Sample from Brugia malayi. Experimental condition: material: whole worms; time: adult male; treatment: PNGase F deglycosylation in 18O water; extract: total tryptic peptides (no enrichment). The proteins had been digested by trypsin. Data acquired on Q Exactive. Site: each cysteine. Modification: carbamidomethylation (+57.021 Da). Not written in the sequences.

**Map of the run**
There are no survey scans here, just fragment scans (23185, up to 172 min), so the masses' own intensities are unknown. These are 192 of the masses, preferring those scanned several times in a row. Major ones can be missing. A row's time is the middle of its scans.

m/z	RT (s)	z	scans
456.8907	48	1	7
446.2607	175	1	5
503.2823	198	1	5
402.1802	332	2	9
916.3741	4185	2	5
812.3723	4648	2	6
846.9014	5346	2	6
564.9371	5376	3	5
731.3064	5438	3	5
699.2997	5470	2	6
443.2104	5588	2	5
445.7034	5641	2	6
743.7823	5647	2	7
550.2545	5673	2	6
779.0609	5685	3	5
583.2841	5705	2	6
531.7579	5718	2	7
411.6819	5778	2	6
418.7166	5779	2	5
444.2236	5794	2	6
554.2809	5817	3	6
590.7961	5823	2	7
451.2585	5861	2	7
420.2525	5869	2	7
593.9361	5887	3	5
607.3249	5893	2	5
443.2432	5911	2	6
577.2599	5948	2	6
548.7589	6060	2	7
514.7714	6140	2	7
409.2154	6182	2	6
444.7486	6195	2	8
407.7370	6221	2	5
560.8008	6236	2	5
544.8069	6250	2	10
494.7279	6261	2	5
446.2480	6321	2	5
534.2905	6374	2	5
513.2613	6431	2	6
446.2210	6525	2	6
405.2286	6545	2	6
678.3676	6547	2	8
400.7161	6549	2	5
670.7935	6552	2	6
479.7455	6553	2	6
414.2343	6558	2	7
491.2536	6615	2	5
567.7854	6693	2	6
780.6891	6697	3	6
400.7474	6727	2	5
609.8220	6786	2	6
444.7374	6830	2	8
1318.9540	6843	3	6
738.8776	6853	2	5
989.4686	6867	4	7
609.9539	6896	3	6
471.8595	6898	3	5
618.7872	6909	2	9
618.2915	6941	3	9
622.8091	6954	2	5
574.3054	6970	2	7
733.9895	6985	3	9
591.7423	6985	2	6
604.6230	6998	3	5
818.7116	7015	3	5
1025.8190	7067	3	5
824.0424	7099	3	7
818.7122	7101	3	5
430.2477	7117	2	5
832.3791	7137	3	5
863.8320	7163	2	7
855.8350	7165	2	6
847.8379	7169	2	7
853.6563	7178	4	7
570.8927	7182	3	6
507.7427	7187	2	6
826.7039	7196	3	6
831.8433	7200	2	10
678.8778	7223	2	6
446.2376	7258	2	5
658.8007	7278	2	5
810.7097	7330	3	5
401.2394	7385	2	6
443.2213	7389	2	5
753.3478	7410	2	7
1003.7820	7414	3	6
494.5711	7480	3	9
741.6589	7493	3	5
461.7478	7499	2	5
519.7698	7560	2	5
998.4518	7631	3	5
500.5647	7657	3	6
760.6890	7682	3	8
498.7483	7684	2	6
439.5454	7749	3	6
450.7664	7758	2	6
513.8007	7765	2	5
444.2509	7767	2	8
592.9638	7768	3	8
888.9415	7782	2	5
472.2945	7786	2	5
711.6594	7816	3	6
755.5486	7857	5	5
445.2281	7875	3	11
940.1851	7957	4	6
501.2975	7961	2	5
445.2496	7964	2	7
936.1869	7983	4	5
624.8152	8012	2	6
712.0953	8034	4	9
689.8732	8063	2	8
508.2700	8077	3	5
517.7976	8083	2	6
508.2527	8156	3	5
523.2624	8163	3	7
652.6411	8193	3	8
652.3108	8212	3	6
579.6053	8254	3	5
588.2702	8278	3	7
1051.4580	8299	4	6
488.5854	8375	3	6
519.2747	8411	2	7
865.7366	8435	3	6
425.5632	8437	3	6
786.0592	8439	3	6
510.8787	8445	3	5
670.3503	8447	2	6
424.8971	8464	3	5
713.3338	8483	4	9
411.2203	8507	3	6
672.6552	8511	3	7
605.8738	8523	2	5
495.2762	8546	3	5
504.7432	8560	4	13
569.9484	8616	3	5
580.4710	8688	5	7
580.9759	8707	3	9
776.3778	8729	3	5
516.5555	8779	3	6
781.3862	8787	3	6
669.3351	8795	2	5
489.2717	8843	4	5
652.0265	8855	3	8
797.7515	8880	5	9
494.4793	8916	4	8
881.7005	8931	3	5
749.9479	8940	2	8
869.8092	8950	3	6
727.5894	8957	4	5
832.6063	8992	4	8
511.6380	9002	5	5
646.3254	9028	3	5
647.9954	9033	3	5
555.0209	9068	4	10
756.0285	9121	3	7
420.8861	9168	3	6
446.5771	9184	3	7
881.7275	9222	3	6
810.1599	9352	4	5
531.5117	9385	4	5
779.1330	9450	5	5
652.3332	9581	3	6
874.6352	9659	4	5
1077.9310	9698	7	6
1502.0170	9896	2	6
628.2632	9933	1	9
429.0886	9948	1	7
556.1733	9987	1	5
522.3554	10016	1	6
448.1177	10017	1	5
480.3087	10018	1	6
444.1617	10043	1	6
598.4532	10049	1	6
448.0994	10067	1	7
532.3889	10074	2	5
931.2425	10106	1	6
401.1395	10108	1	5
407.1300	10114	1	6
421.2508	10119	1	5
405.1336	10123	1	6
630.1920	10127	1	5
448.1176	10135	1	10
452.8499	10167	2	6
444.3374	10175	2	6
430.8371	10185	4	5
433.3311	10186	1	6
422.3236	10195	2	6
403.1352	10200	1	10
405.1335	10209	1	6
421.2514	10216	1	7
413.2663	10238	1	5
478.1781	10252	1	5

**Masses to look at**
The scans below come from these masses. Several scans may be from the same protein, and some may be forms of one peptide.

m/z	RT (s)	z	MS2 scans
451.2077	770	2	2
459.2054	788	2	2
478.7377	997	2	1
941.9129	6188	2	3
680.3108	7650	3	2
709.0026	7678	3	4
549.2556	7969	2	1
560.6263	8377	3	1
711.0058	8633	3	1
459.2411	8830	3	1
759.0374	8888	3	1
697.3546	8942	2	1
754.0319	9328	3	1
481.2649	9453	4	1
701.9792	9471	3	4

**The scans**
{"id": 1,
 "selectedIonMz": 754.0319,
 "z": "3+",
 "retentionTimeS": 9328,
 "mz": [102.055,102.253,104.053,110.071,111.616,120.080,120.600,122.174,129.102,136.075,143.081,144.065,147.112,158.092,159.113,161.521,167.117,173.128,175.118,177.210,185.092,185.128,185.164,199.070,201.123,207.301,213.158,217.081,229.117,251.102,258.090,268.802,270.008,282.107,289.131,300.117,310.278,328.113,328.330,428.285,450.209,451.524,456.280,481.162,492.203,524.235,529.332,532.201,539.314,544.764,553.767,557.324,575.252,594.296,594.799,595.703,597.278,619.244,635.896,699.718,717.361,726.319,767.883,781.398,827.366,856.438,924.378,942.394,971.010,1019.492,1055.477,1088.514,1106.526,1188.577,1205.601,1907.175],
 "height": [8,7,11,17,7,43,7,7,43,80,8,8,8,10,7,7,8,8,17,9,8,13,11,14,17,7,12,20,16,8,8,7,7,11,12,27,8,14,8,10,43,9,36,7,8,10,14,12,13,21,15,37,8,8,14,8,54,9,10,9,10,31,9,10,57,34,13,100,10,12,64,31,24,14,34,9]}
Fragment matches:
102.06 imm E
104.05 imm M
120.08 imm F
136.08 imm Y
158.09 y1-NH3
173.13 internal VT-CO
175.12 y1
185.09 internal PS
185.16 internal VL-CO
199.07 internal DT-H2O
201.12 internal VT
213.16 internal VL
217.08 internal DT
229.12 internal ID
251.10 internal YS
282.11 internal PSN(+0.98)-H2O
289.13 y2-NH3
300.12 internal PSN(+0.98)
428.29 a4
450.21 y4
456.28 b4
529.33 a5
539.31 b5-H2O
544.76 b10-H2O^2+
553.77 b10^2+
557.32 b5
594.30 b11-H2O^2+
594.80 b11-NH3^2+
597.28 y5
717.36 b13^2+
726.32 y6
767.88 b14^2+
827.37 y7
856.44 b8
924.38 y8-H2O
942.39 y8
1019.49 b9
1055.48 y9
1088.51 b10-H2O
1106.53 b10
1188.58 b11-NH3
1205.60 b11
Best hit: KIDVTPSN(+0.98)YSVLDTEFGSMR 0.95

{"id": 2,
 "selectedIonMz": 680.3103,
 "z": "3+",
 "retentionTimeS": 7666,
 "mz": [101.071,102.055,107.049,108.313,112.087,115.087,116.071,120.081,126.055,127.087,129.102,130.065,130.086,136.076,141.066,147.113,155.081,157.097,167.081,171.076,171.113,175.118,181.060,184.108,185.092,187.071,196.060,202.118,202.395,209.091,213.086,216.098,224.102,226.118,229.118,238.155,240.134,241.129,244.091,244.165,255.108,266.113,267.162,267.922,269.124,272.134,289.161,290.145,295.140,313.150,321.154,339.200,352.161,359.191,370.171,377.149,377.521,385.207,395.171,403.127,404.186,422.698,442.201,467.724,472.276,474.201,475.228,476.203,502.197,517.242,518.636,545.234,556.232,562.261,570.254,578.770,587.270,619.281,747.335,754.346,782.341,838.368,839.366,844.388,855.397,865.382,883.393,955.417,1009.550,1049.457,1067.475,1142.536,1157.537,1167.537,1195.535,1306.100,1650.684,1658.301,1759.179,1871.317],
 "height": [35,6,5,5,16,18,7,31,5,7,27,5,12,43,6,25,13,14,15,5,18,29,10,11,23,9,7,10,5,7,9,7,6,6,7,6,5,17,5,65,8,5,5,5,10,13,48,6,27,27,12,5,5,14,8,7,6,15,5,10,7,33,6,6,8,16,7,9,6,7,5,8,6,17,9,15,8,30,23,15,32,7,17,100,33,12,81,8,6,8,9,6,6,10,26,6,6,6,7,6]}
Fragment matches:
101.07 imm Q
102.06 imm E
112.09 imm R-NH3
120.08 imm F
127.09 internal PG-CO
136.08 imm Y
155.08 internal PG
157.10 internal PS-CO
167.08 internal PS-H2O
175.12 y1
185.09 internal PS
187.07 internal EG
216.10 internal SQ
226.12 internal QP
269.12 b2-NH3
272.13 y2-NH3
289.16 y2
295.14 internal PSQ-H2O
313.15 internal PSQ
370.17 internal SQPG
404.19 y3
422.70 y8^2+
442.20 b7^2+
475.23 y4
545.23 b4-NH3
556.23 internal PGSQAD
562.26 b4
570.25 y11-NH3^2+
578.77 y11^2+
619.28 b5
747.34 y7
754.35 a6
782.34 b6
844.39 y8
855.40 a7
865.38 b7-H2O
883.39 b7
955.42 y9-NH3
1049.46 b9-H2O
1067.48 b9
1167.54 a10
1195.54 b10
Best hit: REFEGYTPSQPGSQADNR 0.99

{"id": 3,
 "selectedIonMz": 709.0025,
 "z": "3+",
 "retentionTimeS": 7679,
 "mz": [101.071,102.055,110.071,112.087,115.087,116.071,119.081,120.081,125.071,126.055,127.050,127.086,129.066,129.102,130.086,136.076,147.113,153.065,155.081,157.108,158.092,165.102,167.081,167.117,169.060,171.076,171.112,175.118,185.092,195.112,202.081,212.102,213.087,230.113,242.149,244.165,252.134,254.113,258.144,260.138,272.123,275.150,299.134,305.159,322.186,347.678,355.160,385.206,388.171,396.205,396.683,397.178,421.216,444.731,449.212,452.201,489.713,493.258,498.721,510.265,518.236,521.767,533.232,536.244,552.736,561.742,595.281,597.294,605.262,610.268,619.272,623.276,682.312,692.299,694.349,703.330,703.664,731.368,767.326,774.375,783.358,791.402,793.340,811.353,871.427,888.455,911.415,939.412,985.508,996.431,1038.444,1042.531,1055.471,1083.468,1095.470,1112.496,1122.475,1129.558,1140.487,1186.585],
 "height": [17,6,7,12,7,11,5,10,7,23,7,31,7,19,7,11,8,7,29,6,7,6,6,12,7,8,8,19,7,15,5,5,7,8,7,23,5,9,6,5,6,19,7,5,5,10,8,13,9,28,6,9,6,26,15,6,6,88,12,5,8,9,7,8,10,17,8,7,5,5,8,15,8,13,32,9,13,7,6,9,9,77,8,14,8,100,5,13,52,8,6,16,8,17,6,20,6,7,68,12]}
Fragment matches:
101.07 imm Q
102.06 imm E
112.09 imm R-NH3
120.08 imm F
127.09 internal GP-CO
136.08 imm Y
155.08 internal GP
157.11 y1-H2O
158.09 y1-NH3
167.08 internal PS-H2O
167.12 internal PP-CO
175.12 y1
185.09 internal PS
195.11 internal PP
202.08 internal GSG
212.10 internal TQ-H2O
230.11 internal TQ
252.13 internal GPP
254.11 internal PSS-H2O
272.12 internal PSS
299.13 internal GSGP
305.16 y2-NH3
322.19 y2
347.68 y6^2+
396.21 y7^2+
397.18 b7-H2O^2+
421.22 a3
444.73 y8^2+
449.21 b3
489.71 b9-H2O^2+
493.26 y9^2+
498.72 b9^2+
510.27 y4
518.24 b4-H2O
521.77 y10^2+
533.23 b10-H2O^2+
536.24 b4
561.74 b11-H2O^2+
595.28 a5
597.29 y5
605.26 b5-H2O
610.27 b12-H2O^2+
619.27 b12^2+
623.28 b5
692.30 b6-H2O
694.35 y6
703.33 precursor-NH3^3+
703.66 precursor-NH3^3+ M+1
774.38 y7-NH3
783.36 a7
791.40 y7
793.34 b7-H2O
811.35 b7
871.43 y8-NH3
888.46 y8
911.42 a8
939.41 b8
985.51 y9
996.43 b9
1042.53 y10
1055.47 a10
1083.47 b10
1112.50 a11
1122.48 b11-H2O
1129.56 y11
1140.49 b11
1186.59 y12
Best hit: RYESSSTQGSGPPPPSSTFR 0.99

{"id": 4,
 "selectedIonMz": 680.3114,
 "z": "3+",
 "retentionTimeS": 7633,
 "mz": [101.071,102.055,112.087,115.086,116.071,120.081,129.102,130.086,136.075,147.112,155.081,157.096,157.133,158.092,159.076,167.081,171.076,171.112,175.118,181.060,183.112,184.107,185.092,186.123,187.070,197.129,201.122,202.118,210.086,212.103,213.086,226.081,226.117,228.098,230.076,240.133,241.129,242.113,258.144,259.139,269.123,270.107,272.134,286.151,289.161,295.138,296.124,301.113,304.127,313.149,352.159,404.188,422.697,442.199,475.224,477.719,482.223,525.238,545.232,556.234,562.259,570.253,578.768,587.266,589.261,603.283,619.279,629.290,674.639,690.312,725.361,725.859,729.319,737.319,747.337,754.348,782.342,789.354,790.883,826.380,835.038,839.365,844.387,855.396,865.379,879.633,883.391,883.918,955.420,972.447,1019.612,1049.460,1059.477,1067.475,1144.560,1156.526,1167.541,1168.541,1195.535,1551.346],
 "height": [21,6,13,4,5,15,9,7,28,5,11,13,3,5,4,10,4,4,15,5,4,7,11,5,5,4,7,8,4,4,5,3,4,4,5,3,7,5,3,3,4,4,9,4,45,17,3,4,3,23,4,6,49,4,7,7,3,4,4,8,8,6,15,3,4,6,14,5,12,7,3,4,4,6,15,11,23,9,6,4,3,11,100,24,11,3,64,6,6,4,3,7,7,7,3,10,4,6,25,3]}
Same precursor as scan 2. The peaks in common include that scan's y1, y2, y3, y4, y7, y8, y8^2+ and y11^2+.
Fragment matches:
101.07 imm Q
102.06 imm E
112.09 imm R-NH3
120.08 imm F
136.08 imm Y
155.08 internal PG
157.10 internal PS-CO
158.09 y1-NH3
159.08 internal EG-CO
167.08 internal PS-H2O
175.12 y1
185.09 internal PS
187.07 internal EG
226.12 internal QP
230.08 internal DN
242.11 internal PGS
269.12 b2-NH3
272.13 y2-NH3
286.15 b2
289.16 y2
295.14 internal PSQ-H2O
301.11 internal ADN
313.15 internal PSQ
404.19 y3
422.70 y8^2+
442.20 b7^2+
475.22 y4
477.72 y9-H2O^2+
525.24 b9-H2O^2+
545.23 b4-NH3
556.23 internal PGSQAD
562.26 b4
570.25 y11-NH3^2+
578.77 y11^2+
589.26 b10-H2O^2+
603.28 y5
619.28 b5
629.29 y12^2+
674.64 precursor-NH3^3+
690.31 y6
729.32 y7-H2O
747.34 y7
754.35 a6
782.34 b6
826.38 y8-H2O
844.39 y8
855.40 a7
865.38 b7-H2O
883.39 b7
955.42 y9-NH3
972.45 y9
1049.46 b9-H2O
1059.48 y10
1067.48 b9
1156.53 y11
1167.54 a10
1168.54 a10 M+1
1195.54 b10
Best hit: REFEGYTPSQPGSQADNR 0.99

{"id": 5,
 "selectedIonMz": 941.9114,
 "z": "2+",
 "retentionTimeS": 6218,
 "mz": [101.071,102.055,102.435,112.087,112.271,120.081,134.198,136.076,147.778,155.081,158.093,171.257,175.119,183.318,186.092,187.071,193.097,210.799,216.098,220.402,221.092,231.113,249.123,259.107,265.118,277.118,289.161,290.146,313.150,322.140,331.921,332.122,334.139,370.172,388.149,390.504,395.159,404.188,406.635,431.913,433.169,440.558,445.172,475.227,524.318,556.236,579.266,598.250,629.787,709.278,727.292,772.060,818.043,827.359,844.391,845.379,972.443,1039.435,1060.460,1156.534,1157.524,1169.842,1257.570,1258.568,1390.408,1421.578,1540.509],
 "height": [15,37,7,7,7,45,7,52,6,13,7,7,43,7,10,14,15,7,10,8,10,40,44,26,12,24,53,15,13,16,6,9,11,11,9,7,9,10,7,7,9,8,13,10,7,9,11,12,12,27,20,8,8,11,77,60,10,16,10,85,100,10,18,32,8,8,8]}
Against scan 2, this peptide measures about 156.10 Da lighter. The peaks in common include scan 2's y1, y2, y3, y4 and y8. Moved by the same mass: that scan's b7 to 727.29 (b6 here), b10 to 1039.44 (b9 here).
Fragment matches:
101.07 imm Q
102.06 a1
112.09 imm R-NH3
120.08 imm F
136.08 imm Y
155.08 internal PG
158.09 y1-NH3
175.12 y1
187.07 internal EG
193.10 internal GY-CO
216.10 internal SQ
221.09 internal GY
249.12 a2
259.11 b2-H2O
265.12 internal YT
277.12 b2
289.16 y2
313.15 internal PSQ
322.14 internal GYT
334.14 internal FEG
370.17 internal SQPG
388.15 b3-H2O
404.19 y3
445.17 b4-H2O
475.23 y4
556.24 internal PGSQAD
709.28 b6-H2O
727.29 b6
827.36 y8-NH3
844.39 y8
972.44 y9
1039.44 b9
1156.53 y11
1257.57 y12
Best hit: EFEGYTPSQPGSQADNR 0.99

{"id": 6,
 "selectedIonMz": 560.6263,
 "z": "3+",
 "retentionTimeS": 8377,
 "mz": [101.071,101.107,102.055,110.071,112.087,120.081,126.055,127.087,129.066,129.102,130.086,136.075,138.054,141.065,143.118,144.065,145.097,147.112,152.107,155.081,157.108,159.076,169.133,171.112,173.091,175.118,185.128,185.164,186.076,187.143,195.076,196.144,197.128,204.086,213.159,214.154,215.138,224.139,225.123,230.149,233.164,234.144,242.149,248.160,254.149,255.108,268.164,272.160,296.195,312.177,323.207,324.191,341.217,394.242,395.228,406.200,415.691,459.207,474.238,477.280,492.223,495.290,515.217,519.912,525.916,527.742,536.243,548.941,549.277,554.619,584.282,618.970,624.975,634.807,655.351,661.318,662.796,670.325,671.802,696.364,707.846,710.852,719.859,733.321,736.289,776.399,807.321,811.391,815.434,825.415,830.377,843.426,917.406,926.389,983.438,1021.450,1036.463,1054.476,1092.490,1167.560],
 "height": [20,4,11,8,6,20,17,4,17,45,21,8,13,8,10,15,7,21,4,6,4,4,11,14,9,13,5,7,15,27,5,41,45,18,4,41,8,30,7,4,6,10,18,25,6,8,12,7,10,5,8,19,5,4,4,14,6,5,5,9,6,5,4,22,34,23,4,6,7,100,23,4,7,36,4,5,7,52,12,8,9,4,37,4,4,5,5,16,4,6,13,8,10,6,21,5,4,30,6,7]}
Fragment matches:
101.07 a1
101.11 imm K
102.06 imm E
112.09 imm R-NH3
129.07 internal AG
129.10 y1-H2O
130.09 y1-NH3
136.08 imm Y
143.12 internal VA-CO
145.10 internal AT-CO
147.11 y1
155.08 internal AT-H2O
171.11 internal VA
173.09 internal AT
185.13 internal LA
185.16 internal LV-CO
187.14 internal TL-CO
197.13 internal TL-H2O
213.16 internal LV
214.15 a2
215.14 internal TL
224.14 b2-H2O
225.12 b2-NH3
230.15 y2-H2O
242.15 b2
248.16 y2
254.15 internal VAT-H2O
272.16 internal VAT
323.21 b3-H2O
324.19 b3-NH3
341.22 b3
394.24 b4-H2O
395.23 b4-NH3
406.20 y6^2+
492.22 y8^2+
495.29 b5-H2O
527.74 y9^2+
554.62 precursor-H2O^3+
584.28 y10^2+
634.81 y11^2+
661.32 y12-H2O^2+
670.33 y12^2+
696.36 y5
707.85 b13-H2O^2+
710.85 y13-H2O^2+
719.86 y13^2+
776.40 y14^2+
811.39 y6
983.44 y8
1036.46 y9-H2O
1054.48 y9
1167.56 y10
Best hit: QLVATLAGDDRYETK 0.99

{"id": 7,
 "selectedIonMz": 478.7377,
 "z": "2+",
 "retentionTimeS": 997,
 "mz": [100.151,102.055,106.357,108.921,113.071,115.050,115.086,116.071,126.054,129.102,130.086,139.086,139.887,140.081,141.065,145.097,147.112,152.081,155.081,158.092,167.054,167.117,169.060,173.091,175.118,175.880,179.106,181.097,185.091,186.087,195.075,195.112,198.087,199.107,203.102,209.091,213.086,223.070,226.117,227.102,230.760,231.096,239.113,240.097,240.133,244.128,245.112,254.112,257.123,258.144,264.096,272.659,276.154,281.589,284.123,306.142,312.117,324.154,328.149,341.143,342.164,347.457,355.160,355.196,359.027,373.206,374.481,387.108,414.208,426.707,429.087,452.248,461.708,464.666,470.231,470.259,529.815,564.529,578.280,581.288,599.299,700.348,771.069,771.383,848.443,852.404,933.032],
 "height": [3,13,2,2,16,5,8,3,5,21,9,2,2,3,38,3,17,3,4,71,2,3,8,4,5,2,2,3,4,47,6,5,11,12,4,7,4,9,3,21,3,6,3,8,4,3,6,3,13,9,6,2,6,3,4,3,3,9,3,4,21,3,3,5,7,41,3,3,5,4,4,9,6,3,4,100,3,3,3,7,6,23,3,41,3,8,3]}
Fragment matches:
102.06 imm E
129.10 y1-H2O
130.09 y1-NH3
145.10 internal AT-CO
147.11 y1
155.08 internal AT-H2O
158.09 a2
167.12 internal PP-CO
169.06 b2-NH3
173.09 internal AT
186.09 b2
195.11 internal PP
199.11 internal EP-CO
203.10 internal TE-CO
209.09 internal EP-H2O
213.09 internal TE-H2O
226.12 internal AAT-H2O
227.10 internal EP
231.10 internal TE
239.11 b3-H2O
240.10 b3-NH3
244.13 internal AAT
257.12 b3
258.14 y2-H2O
276.15 y2
306.14 internal EPP-H2O
324.15 internal EPP
328.15 internal TEP
341.14 b4-NH3
342.16 y6-NH3^2+
355.20 y3-H2O
373.21 y3
452.25 y4-H2O
470.26 y4
581.29 y5-H2O
599.30 y5
700.35 y6
771.38 y7
Best hit: NAATEPPEK 0.99

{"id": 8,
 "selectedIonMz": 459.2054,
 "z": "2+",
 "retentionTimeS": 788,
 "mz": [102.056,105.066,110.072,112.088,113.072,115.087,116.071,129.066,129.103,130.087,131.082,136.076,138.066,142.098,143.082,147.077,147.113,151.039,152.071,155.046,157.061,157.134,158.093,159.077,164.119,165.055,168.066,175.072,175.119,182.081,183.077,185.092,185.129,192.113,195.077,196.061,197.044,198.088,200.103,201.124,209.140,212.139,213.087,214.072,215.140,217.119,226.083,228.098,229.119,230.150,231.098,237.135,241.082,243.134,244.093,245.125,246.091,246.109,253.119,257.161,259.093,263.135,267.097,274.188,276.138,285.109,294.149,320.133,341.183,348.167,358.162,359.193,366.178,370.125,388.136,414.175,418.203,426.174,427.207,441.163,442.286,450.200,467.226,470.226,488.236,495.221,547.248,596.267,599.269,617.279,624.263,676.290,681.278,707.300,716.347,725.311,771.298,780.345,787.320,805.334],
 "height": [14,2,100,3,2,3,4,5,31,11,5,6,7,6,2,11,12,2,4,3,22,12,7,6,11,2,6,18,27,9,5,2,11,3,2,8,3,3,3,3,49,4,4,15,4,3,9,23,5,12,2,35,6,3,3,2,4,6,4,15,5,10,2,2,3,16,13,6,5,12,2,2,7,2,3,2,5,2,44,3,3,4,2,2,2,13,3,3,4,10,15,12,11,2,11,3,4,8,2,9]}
Fragment matches:
102.06 imm E
110.07 imm H
129.10 y1-H2O
130.09 y1-NH3
147.11 y1
209.14 a2
230.15 y2-CH4SO
237.14 b2
276.14 y2-H2O
294.15 y2
348.17 b3-H2O
358.16 internal VEE
359.19 y3-CH4SO
366.18 b3
370.13 internal EEE-H2O
388.14 internal EEE
427.21 precursor-CH4SO^2+
450.20 precursor-H2O^2+
467.23 a4
488.24 y4-CH4SO
495.22 b4
596.27 a5
617.28 y5-CH4SO
624.26 b5
681.28 y5
707.30 b6-CH4SO
716.35 y6-CH4SO
771.30 b6
780.35 y6
Best hit: HVEEEM(+15.99)K 0.99

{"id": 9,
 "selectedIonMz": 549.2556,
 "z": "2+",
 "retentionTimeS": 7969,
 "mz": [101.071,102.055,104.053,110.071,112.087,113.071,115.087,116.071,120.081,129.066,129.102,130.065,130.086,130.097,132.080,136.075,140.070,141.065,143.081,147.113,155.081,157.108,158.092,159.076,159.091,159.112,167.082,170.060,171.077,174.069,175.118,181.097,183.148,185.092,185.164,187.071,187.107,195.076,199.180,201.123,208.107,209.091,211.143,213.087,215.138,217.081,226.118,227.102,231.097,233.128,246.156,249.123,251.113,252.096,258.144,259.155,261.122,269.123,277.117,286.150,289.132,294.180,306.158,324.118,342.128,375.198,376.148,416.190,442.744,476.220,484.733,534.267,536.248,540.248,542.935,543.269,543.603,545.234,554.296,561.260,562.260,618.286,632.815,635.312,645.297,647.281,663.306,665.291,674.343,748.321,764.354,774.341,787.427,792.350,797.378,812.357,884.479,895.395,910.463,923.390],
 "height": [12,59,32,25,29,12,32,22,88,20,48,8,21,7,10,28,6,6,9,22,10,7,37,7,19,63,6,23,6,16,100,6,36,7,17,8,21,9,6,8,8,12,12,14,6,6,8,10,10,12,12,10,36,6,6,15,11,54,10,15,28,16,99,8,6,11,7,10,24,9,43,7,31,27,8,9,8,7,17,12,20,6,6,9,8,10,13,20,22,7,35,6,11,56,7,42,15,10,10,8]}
Fragment matches:
102.06 a1
104.05 imm M
112.09 imm R-NH3
120.08 imm F
157.11 y1-H2O
158.09 y1-NH3
175.12 y1
213.09 internal ET-H2O
231.10 internal ET
249.12 internal FE-CO
269.12 b2-NH3
277.12 internal FE
286.15 b2
289.13 y2-NH3
306.16 y2
416.19 b3-NH3
476.22 y7-NH3^2+
484.73 y7^2+
534.27 a4
536.25 y4
540.25 precursor-H2O^2+
545.23 b4-NH3
562.26 b4
635.31 a5
645.30 b5-H2O
647.28 y5-H2O
663.31 b5
665.29 y5
764.35 a6
774.34 b6-H2O
792.35 b6
812.36 y6
895.40 a7
923.39 b7
Best hit: ERFETEMR 0.99

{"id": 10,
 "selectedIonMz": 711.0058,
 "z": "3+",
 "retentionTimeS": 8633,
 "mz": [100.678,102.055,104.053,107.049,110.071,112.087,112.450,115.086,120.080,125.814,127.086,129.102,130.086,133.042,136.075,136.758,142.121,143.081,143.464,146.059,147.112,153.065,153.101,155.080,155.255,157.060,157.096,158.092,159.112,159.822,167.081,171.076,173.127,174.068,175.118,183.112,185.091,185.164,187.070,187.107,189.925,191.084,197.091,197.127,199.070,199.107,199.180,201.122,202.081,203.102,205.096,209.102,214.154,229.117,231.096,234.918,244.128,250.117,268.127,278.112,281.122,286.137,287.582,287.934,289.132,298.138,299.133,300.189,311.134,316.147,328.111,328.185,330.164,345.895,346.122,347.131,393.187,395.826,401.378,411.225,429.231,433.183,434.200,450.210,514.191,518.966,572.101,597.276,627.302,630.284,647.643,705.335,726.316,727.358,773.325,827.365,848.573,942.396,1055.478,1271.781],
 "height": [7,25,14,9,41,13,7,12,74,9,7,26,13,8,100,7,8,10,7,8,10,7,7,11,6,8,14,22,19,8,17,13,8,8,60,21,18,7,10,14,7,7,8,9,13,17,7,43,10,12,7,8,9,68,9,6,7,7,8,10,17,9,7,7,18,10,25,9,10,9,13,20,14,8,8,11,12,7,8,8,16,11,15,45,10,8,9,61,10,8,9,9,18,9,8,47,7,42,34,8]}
Against scan 1, the neutral mass is about 129.08 Da lighter. Shared peaks include that scan's y1, y4, y5, y6, y7, y8 and y9. Moved by the same mass: scan 1's b8 to 727.36 (b7 here).
Fragment matches:
102.06 imm E
104.05 imm M
112.09 imm R-NH3
120.08 imm F
136.08 imm Y
157.10 internal PS-CO
158.09 y1-NH3
159.11 internal SV-CO
167.08 internal PS-H2O
175.12 y1
185.09 internal PS
187.11 internal SV
199.11 internal TP
201.12 a2
202.08 internal SN
203.10 internal TE-CO
205.10 internal FG
229.12 b2
231.10 internal TE
250.12 internal NY-CO
268.13 internal TPS-H2O
278.11 internal NY
281.12 internal PSN-H2O
286.14 internal TPS
289.13 y2-NH3
298.14 internal DVT-H2O
299.13 internal PSN
300.19 a3
316.15 internal DVT
328.11 internal DTE-H2O
328.19 b3
330.16 internal LDT
346.12 internal DTE
393.19 y3
411.23 b4-H2O
429.23 b4
433.18 y4-NH3
450.21 y4
597.28 y5
726.32 y6
727.36 b7
827.37 y7
942.40 y8
1055.48 y9
Best hit: IDVTPSNYSVLDTEFGSMR 0.99

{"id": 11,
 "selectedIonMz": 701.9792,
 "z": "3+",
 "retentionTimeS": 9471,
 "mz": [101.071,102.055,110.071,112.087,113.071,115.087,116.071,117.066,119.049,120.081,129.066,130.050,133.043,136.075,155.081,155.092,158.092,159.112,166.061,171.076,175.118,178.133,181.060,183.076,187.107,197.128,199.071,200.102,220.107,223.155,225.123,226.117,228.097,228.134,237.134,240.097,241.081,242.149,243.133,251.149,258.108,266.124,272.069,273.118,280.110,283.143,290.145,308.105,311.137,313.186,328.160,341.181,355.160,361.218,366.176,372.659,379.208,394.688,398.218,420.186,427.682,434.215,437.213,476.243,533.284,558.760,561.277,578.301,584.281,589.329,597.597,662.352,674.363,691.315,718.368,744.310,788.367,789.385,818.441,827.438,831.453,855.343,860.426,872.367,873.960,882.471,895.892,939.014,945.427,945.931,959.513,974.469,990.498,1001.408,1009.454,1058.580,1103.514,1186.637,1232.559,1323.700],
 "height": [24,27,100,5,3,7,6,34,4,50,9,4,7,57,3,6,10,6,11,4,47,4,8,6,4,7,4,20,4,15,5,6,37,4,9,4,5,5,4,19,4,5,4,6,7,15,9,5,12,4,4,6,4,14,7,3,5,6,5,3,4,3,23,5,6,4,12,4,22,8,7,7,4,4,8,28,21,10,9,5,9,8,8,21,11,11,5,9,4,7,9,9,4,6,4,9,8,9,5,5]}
Fragment matches:
101.07 imm Q
102.06 imm E
110.07 imm H
112.09 imm R-NH3
120.08 imm F
133.04 imm C(cam)
136.08 imm Y
158.09 y1-NH3
175.12 y1
223.16 internal IH-CO
240.10 internal EQ-H2O
251.15 internal IH
258.11 internal EQ
273.12 y2-NH3
280.11 internal CF-CO
283.14 a2
290.15 y2
308.11 internal CF
311.14 b2
366.18 internal HID
372.66 y5^2+
398.22 internal FIH
420.19 y3-NH3
427.68 y6-H2O^2+
437.21 y3
533.28 a4
561.28 b4
584.28 y4
674.36 b5
744.31 y5
789.39 b6
855.34 y6-NH3
860.43 b7
872.37 y6
974.47 b8
1001.41 y7
1103.51 b9
1232.56 b10
Best hit: YFIHIDANEEQCFFDR 0.99

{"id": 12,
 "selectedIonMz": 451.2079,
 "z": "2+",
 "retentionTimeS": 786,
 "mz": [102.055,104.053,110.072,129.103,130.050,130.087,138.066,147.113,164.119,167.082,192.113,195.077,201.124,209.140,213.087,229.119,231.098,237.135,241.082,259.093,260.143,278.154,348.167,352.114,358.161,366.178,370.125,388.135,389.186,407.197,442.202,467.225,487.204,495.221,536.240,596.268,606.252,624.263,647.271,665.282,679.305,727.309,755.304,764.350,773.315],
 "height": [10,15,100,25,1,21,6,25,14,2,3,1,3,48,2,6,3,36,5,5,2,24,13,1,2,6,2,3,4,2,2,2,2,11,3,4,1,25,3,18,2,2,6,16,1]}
Against scan 8, this peptide measures about 16.00 Da lighter. The peaks in common include scan 8's b2, b3, b4, b5 and y1. Moved by the same mass: that scan's b6 to 755.30, y2 to 278.15, y5 to 665.28, y6 to 764.35.
Fragment matches:
102.06 imm E
104.05 imm M
110.07 imm H
129.10 y1-H2O
130.09 y1-NH3
147.11 y1
201.12 internal VE-CO
209.14 a2
229.12 internal VE
231.10 internal EE-CO
237.14 b2
241.08 internal EE-H2O
259.09 internal EE
260.14 y2-H2O
278.15 y2
348.17 b3-H2O
358.16 internal VEE
366.18 b3
370.13 internal EEE-H2O
388.14 internal EEE
389.19 y3-H2O
407.20 y3
442.20 precursor-H2O^2+
467.23 a4
487.20 internal VEEE
495.22 b4
536.24 y4
596.27 a5
606.25 b5-H2O
624.26 b5
647.27 y5-H2O
665.28 y5
727.31 a6
755.30 b6
764.35 y6
Best hit: HVEEEMK 0.99

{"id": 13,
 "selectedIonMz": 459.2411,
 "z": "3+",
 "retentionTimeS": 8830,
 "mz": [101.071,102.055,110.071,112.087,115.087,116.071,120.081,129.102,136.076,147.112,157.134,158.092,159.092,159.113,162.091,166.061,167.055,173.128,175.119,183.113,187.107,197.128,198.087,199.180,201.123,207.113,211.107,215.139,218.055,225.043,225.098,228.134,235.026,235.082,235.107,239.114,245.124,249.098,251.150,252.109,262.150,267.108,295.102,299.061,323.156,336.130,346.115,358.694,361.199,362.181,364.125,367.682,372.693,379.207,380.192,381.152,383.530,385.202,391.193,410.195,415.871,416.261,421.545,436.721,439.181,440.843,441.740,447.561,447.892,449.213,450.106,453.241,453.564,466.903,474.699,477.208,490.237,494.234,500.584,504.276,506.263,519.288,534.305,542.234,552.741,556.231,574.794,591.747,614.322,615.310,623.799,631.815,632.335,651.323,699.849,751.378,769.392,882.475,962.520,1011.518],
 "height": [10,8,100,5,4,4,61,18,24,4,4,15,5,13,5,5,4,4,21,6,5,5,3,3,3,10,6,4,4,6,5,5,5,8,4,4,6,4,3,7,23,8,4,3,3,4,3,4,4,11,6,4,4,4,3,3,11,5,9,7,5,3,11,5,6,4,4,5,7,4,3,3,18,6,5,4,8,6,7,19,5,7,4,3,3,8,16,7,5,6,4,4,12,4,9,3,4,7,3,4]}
Fragment matches:
101.07 imm Q
102.06 imm E
110.07 imm H
112.09 imm R-NH3
158.09 y1-NH3
175.12 y1
211.11 b2-NH3
228.13 b2
239.11 internal HE-CO
245.12 y2-NH3
249.10 internal HE-H2O
251.15 internal LH
252.11 internal NH
262.15 y2
267.11 internal HE
362.18 internal HEL-H2O
372.69 b6^2+
379.21 internal LHQ
380.19 internal HEL
381.15 internal NHE
383.53 y9^3+
385.20 y6^2+
391.19 y3
421.55 y10^3+
436.72 b7^2+
441.74 y7^2+
453.24 precursor-H2O^3+
453.56 precursor-NH3^3+
477.21 b4-NH3
494.23 b4
504.28 y4
506.26 y8^2+
574.79 y9^2+
614.32 y5-H2O
615.31 y5-NH3
631.82 y10^2+
632.34 y5
751.38 y6-H2O
769.39 y6
882.48 y7
1011.52 y8
Best hit: LNHELHQLESR 0.99

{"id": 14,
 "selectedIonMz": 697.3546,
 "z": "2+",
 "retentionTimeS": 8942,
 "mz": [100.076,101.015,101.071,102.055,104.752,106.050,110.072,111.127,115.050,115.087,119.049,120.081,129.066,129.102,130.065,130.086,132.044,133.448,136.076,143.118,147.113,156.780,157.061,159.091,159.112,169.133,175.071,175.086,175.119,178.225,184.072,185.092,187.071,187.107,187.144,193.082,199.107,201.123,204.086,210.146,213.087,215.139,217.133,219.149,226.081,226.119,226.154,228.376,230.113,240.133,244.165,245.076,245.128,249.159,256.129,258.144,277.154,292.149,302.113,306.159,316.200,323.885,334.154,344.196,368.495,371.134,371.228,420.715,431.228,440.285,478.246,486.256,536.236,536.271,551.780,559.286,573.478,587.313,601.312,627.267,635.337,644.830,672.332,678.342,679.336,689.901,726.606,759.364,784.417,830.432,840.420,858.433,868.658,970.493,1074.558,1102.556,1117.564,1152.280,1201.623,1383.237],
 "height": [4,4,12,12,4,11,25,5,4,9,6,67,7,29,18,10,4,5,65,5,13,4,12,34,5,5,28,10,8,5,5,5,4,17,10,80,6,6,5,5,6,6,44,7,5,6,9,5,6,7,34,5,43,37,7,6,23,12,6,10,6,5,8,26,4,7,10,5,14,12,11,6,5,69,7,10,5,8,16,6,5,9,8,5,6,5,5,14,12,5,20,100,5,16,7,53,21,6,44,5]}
Fragment matches:
102.06 imm E
106.05 y1
120.08 imm F
159.09 imm W
159.11 internal SV-CO
175.07 y2-H2O
187.11 internal SV
193.08 y2
217.13 internal PF-CO
240.13 b2-H2O
245.13 internal PF
258.14 b2
292.15 y3
302.11 internal DW
344.20 internal VPF
371.23 b3
420.72 b7-H2O^2+
431.23 internal SVPF
478.25 b8^2+
486.26 b4
536.27 y5
551.78 b9^2+
601.31 b10^2+
635.34 y6
644.83 b11^2+
672.33 b5
759.36 b6
830.43 a7
840.42 b7-H2O
858.43 b7
1074.56 a9
1102.56 b9
1201.62 b10
Best hit: KEIDWSVPFVSS 0.99

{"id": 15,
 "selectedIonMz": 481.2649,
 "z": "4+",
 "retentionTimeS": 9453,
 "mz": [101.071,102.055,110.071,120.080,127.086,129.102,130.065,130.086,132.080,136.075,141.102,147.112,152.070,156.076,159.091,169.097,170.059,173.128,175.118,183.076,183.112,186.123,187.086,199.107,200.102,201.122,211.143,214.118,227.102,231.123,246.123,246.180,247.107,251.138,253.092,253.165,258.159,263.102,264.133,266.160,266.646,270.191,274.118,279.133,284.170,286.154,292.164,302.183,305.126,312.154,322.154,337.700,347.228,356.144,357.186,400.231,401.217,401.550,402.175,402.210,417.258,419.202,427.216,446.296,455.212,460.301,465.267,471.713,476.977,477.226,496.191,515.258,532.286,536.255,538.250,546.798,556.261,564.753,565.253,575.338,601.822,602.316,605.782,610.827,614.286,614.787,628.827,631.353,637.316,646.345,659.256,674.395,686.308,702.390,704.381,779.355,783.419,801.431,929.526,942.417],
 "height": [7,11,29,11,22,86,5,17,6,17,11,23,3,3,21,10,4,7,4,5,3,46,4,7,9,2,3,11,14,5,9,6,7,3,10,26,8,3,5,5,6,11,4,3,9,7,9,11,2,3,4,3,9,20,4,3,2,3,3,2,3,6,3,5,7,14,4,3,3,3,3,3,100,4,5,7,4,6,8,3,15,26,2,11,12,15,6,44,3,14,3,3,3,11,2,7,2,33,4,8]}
Fragment matches:
101.07 imm Q
102.06 imm E
120.08 imm F
127.09 b2-NH3^2+
129.10 y1-H2O
130.09 y1-NH3
136.08 imm Y
147.11 y1
173.13 internal VT-CO
183.11 internal VT-H2O
199.11 internal PE-CO
200.10 internal AQ
201.12 internal VT
227.10 internal PE
246.18 y2
253.17 b2-NH3
263.10 internal FD
266.65 b4^2+
270.19 b2
292.16 internal YK
347.23 y3
356.14 internal PEE
400.23 b3-NH3
401.22 y7^2+
417.26 b3
419.20 internal RFD
446.30 y4
455.21 internal PEEV
465.27 y8^2+
515.26 b4-NH3
532.29 b4
546.80 y9^2+
556.26 internal PEEVT
575.34 y5
601.82 y10-H2O^2+
602.32 y10-NH3^2+
610.83 y10^2+
631.35 b5
646.35 y11^2+
674.40 a6
702.39 b6
704.38 y6
783.42 y7-H2O
801.43 y7
929.53 y8
Best hit: LRFDVAQYKPEEVTVK 0.99

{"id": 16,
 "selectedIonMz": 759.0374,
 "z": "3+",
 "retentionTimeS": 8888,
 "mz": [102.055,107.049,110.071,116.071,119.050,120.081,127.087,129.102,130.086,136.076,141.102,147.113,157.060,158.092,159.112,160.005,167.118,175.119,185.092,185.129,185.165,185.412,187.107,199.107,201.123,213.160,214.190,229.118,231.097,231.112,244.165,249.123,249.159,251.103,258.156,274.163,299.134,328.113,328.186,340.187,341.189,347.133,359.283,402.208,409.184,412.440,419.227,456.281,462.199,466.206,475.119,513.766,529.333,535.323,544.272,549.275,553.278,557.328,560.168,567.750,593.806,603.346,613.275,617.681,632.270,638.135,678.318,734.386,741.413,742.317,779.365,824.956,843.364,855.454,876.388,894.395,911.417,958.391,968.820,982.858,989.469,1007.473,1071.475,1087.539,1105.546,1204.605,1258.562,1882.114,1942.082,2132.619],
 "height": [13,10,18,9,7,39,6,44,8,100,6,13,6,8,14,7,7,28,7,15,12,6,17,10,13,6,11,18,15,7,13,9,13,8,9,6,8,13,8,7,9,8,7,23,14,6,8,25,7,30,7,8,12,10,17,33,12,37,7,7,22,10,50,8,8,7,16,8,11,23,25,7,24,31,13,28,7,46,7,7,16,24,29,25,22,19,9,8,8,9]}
Compared with scan 1, the neutral mass is about 15.02 Da heavier. Shared peaks include that scan's b4, b5 and y1.
Fragment matches:
102.06 imm E
120.08 imm F
136.08 imm Y
158.09 y1-NH3
159.11 internal SV-CO
175.12 y1
185.09 internal PS
185.17 internal VL-CO
187.11 internal SV
199.11 internal TP
201.12 internal VT
213.16 internal VL
214.19 a2
229.12 internal ID
231.10 internal TE
251.10 internal YS
258.16 y2-CH4SO
299.13 internal PSN
328.19 internal IDV
340.19 b3-NH3
402.21 y4-CH4SO
409.18 y3
419.23 b8-H2O^2+
456.28 b4
462.20 internal PSNY
466.21 y4
529.33 a5
544.27 b10-H2O^2+
549.28 y5-CH4SO
553.28 b10^2+
557.33 b5
593.81 b11-H2O^2+
613.28 y5
678.32 y6-CH4SO
741.41 b7
742.32 y6
779.37 y7-CH4SO
843.36 y7
855.45 b8
894.40 y8-CH4SO
958.39 y8
1007.47 y9-CH4SO
1071.48 y9
1087.54 b10-H2O
1105.55 b10
Best hit: KIDVTPSNYSVLDTEFGSM(+15.99)R 0.99

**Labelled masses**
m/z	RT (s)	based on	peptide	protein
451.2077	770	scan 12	HVEEEMK	Bma-hsp-25
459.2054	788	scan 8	HVEEEM(+15.99)K	Bma-hsp-25
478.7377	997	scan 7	NAATEPPEK	carbonyl reductase (NADPH) (A0A0K0IP49)
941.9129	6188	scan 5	EFEGYTPSQPGSQADNR	Bma-hsp-25
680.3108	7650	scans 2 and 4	REFEGYTPSQPGSQADNR	Bma-hsp-25
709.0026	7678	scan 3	RYESSSTQGSGPPPPSSTFR	Bma-hsp-25
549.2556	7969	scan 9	ERFETEMR	Bma-hsp-25
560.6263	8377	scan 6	QLVATLAGDDRYETK	bma-cox-5b
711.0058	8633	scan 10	IDVTPSNYSVLDTEFGSMR	Bma-hsp-25
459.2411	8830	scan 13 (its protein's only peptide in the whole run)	LNHELHQLESR	Bm3385 (A0A4E9FRZ2) (rests on one peptide)
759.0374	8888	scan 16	KIDVTPSNYSVLDTEFGSM(+15.99)R	Bma-hsp-25
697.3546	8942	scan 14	KEIDWSVPFVSS	carbonyl reductase (NADPH) (A0A0K0IP49)
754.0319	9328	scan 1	KIDVTPSN(+0.98)YSVLDTEFGSMR	Bma-hsp-25
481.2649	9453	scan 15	LRFDVAQYKPEEVTVK	Bma-hsp-25
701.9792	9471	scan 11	YFIHIDANEEQCFFDR	bma-sel-9

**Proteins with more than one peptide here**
- Scans 1, 2, 3, 4, 5, 8, 9, 10, 12, 15 and 16: 8 peptides of BMA-HSP-25, isoform c (Bma-hsp-25, A0A4E9ERK7). These scans cover residues 6-40, 44-61, 72-91 and 131-146 of its 209 residues.
- Scans 7 and 14: 2 peptides of carbonyl reductase (NADPH) (Bm1_44405, A0A0K0IP49). These scans cover residues 135-143 and 304-315 of its 315 residues.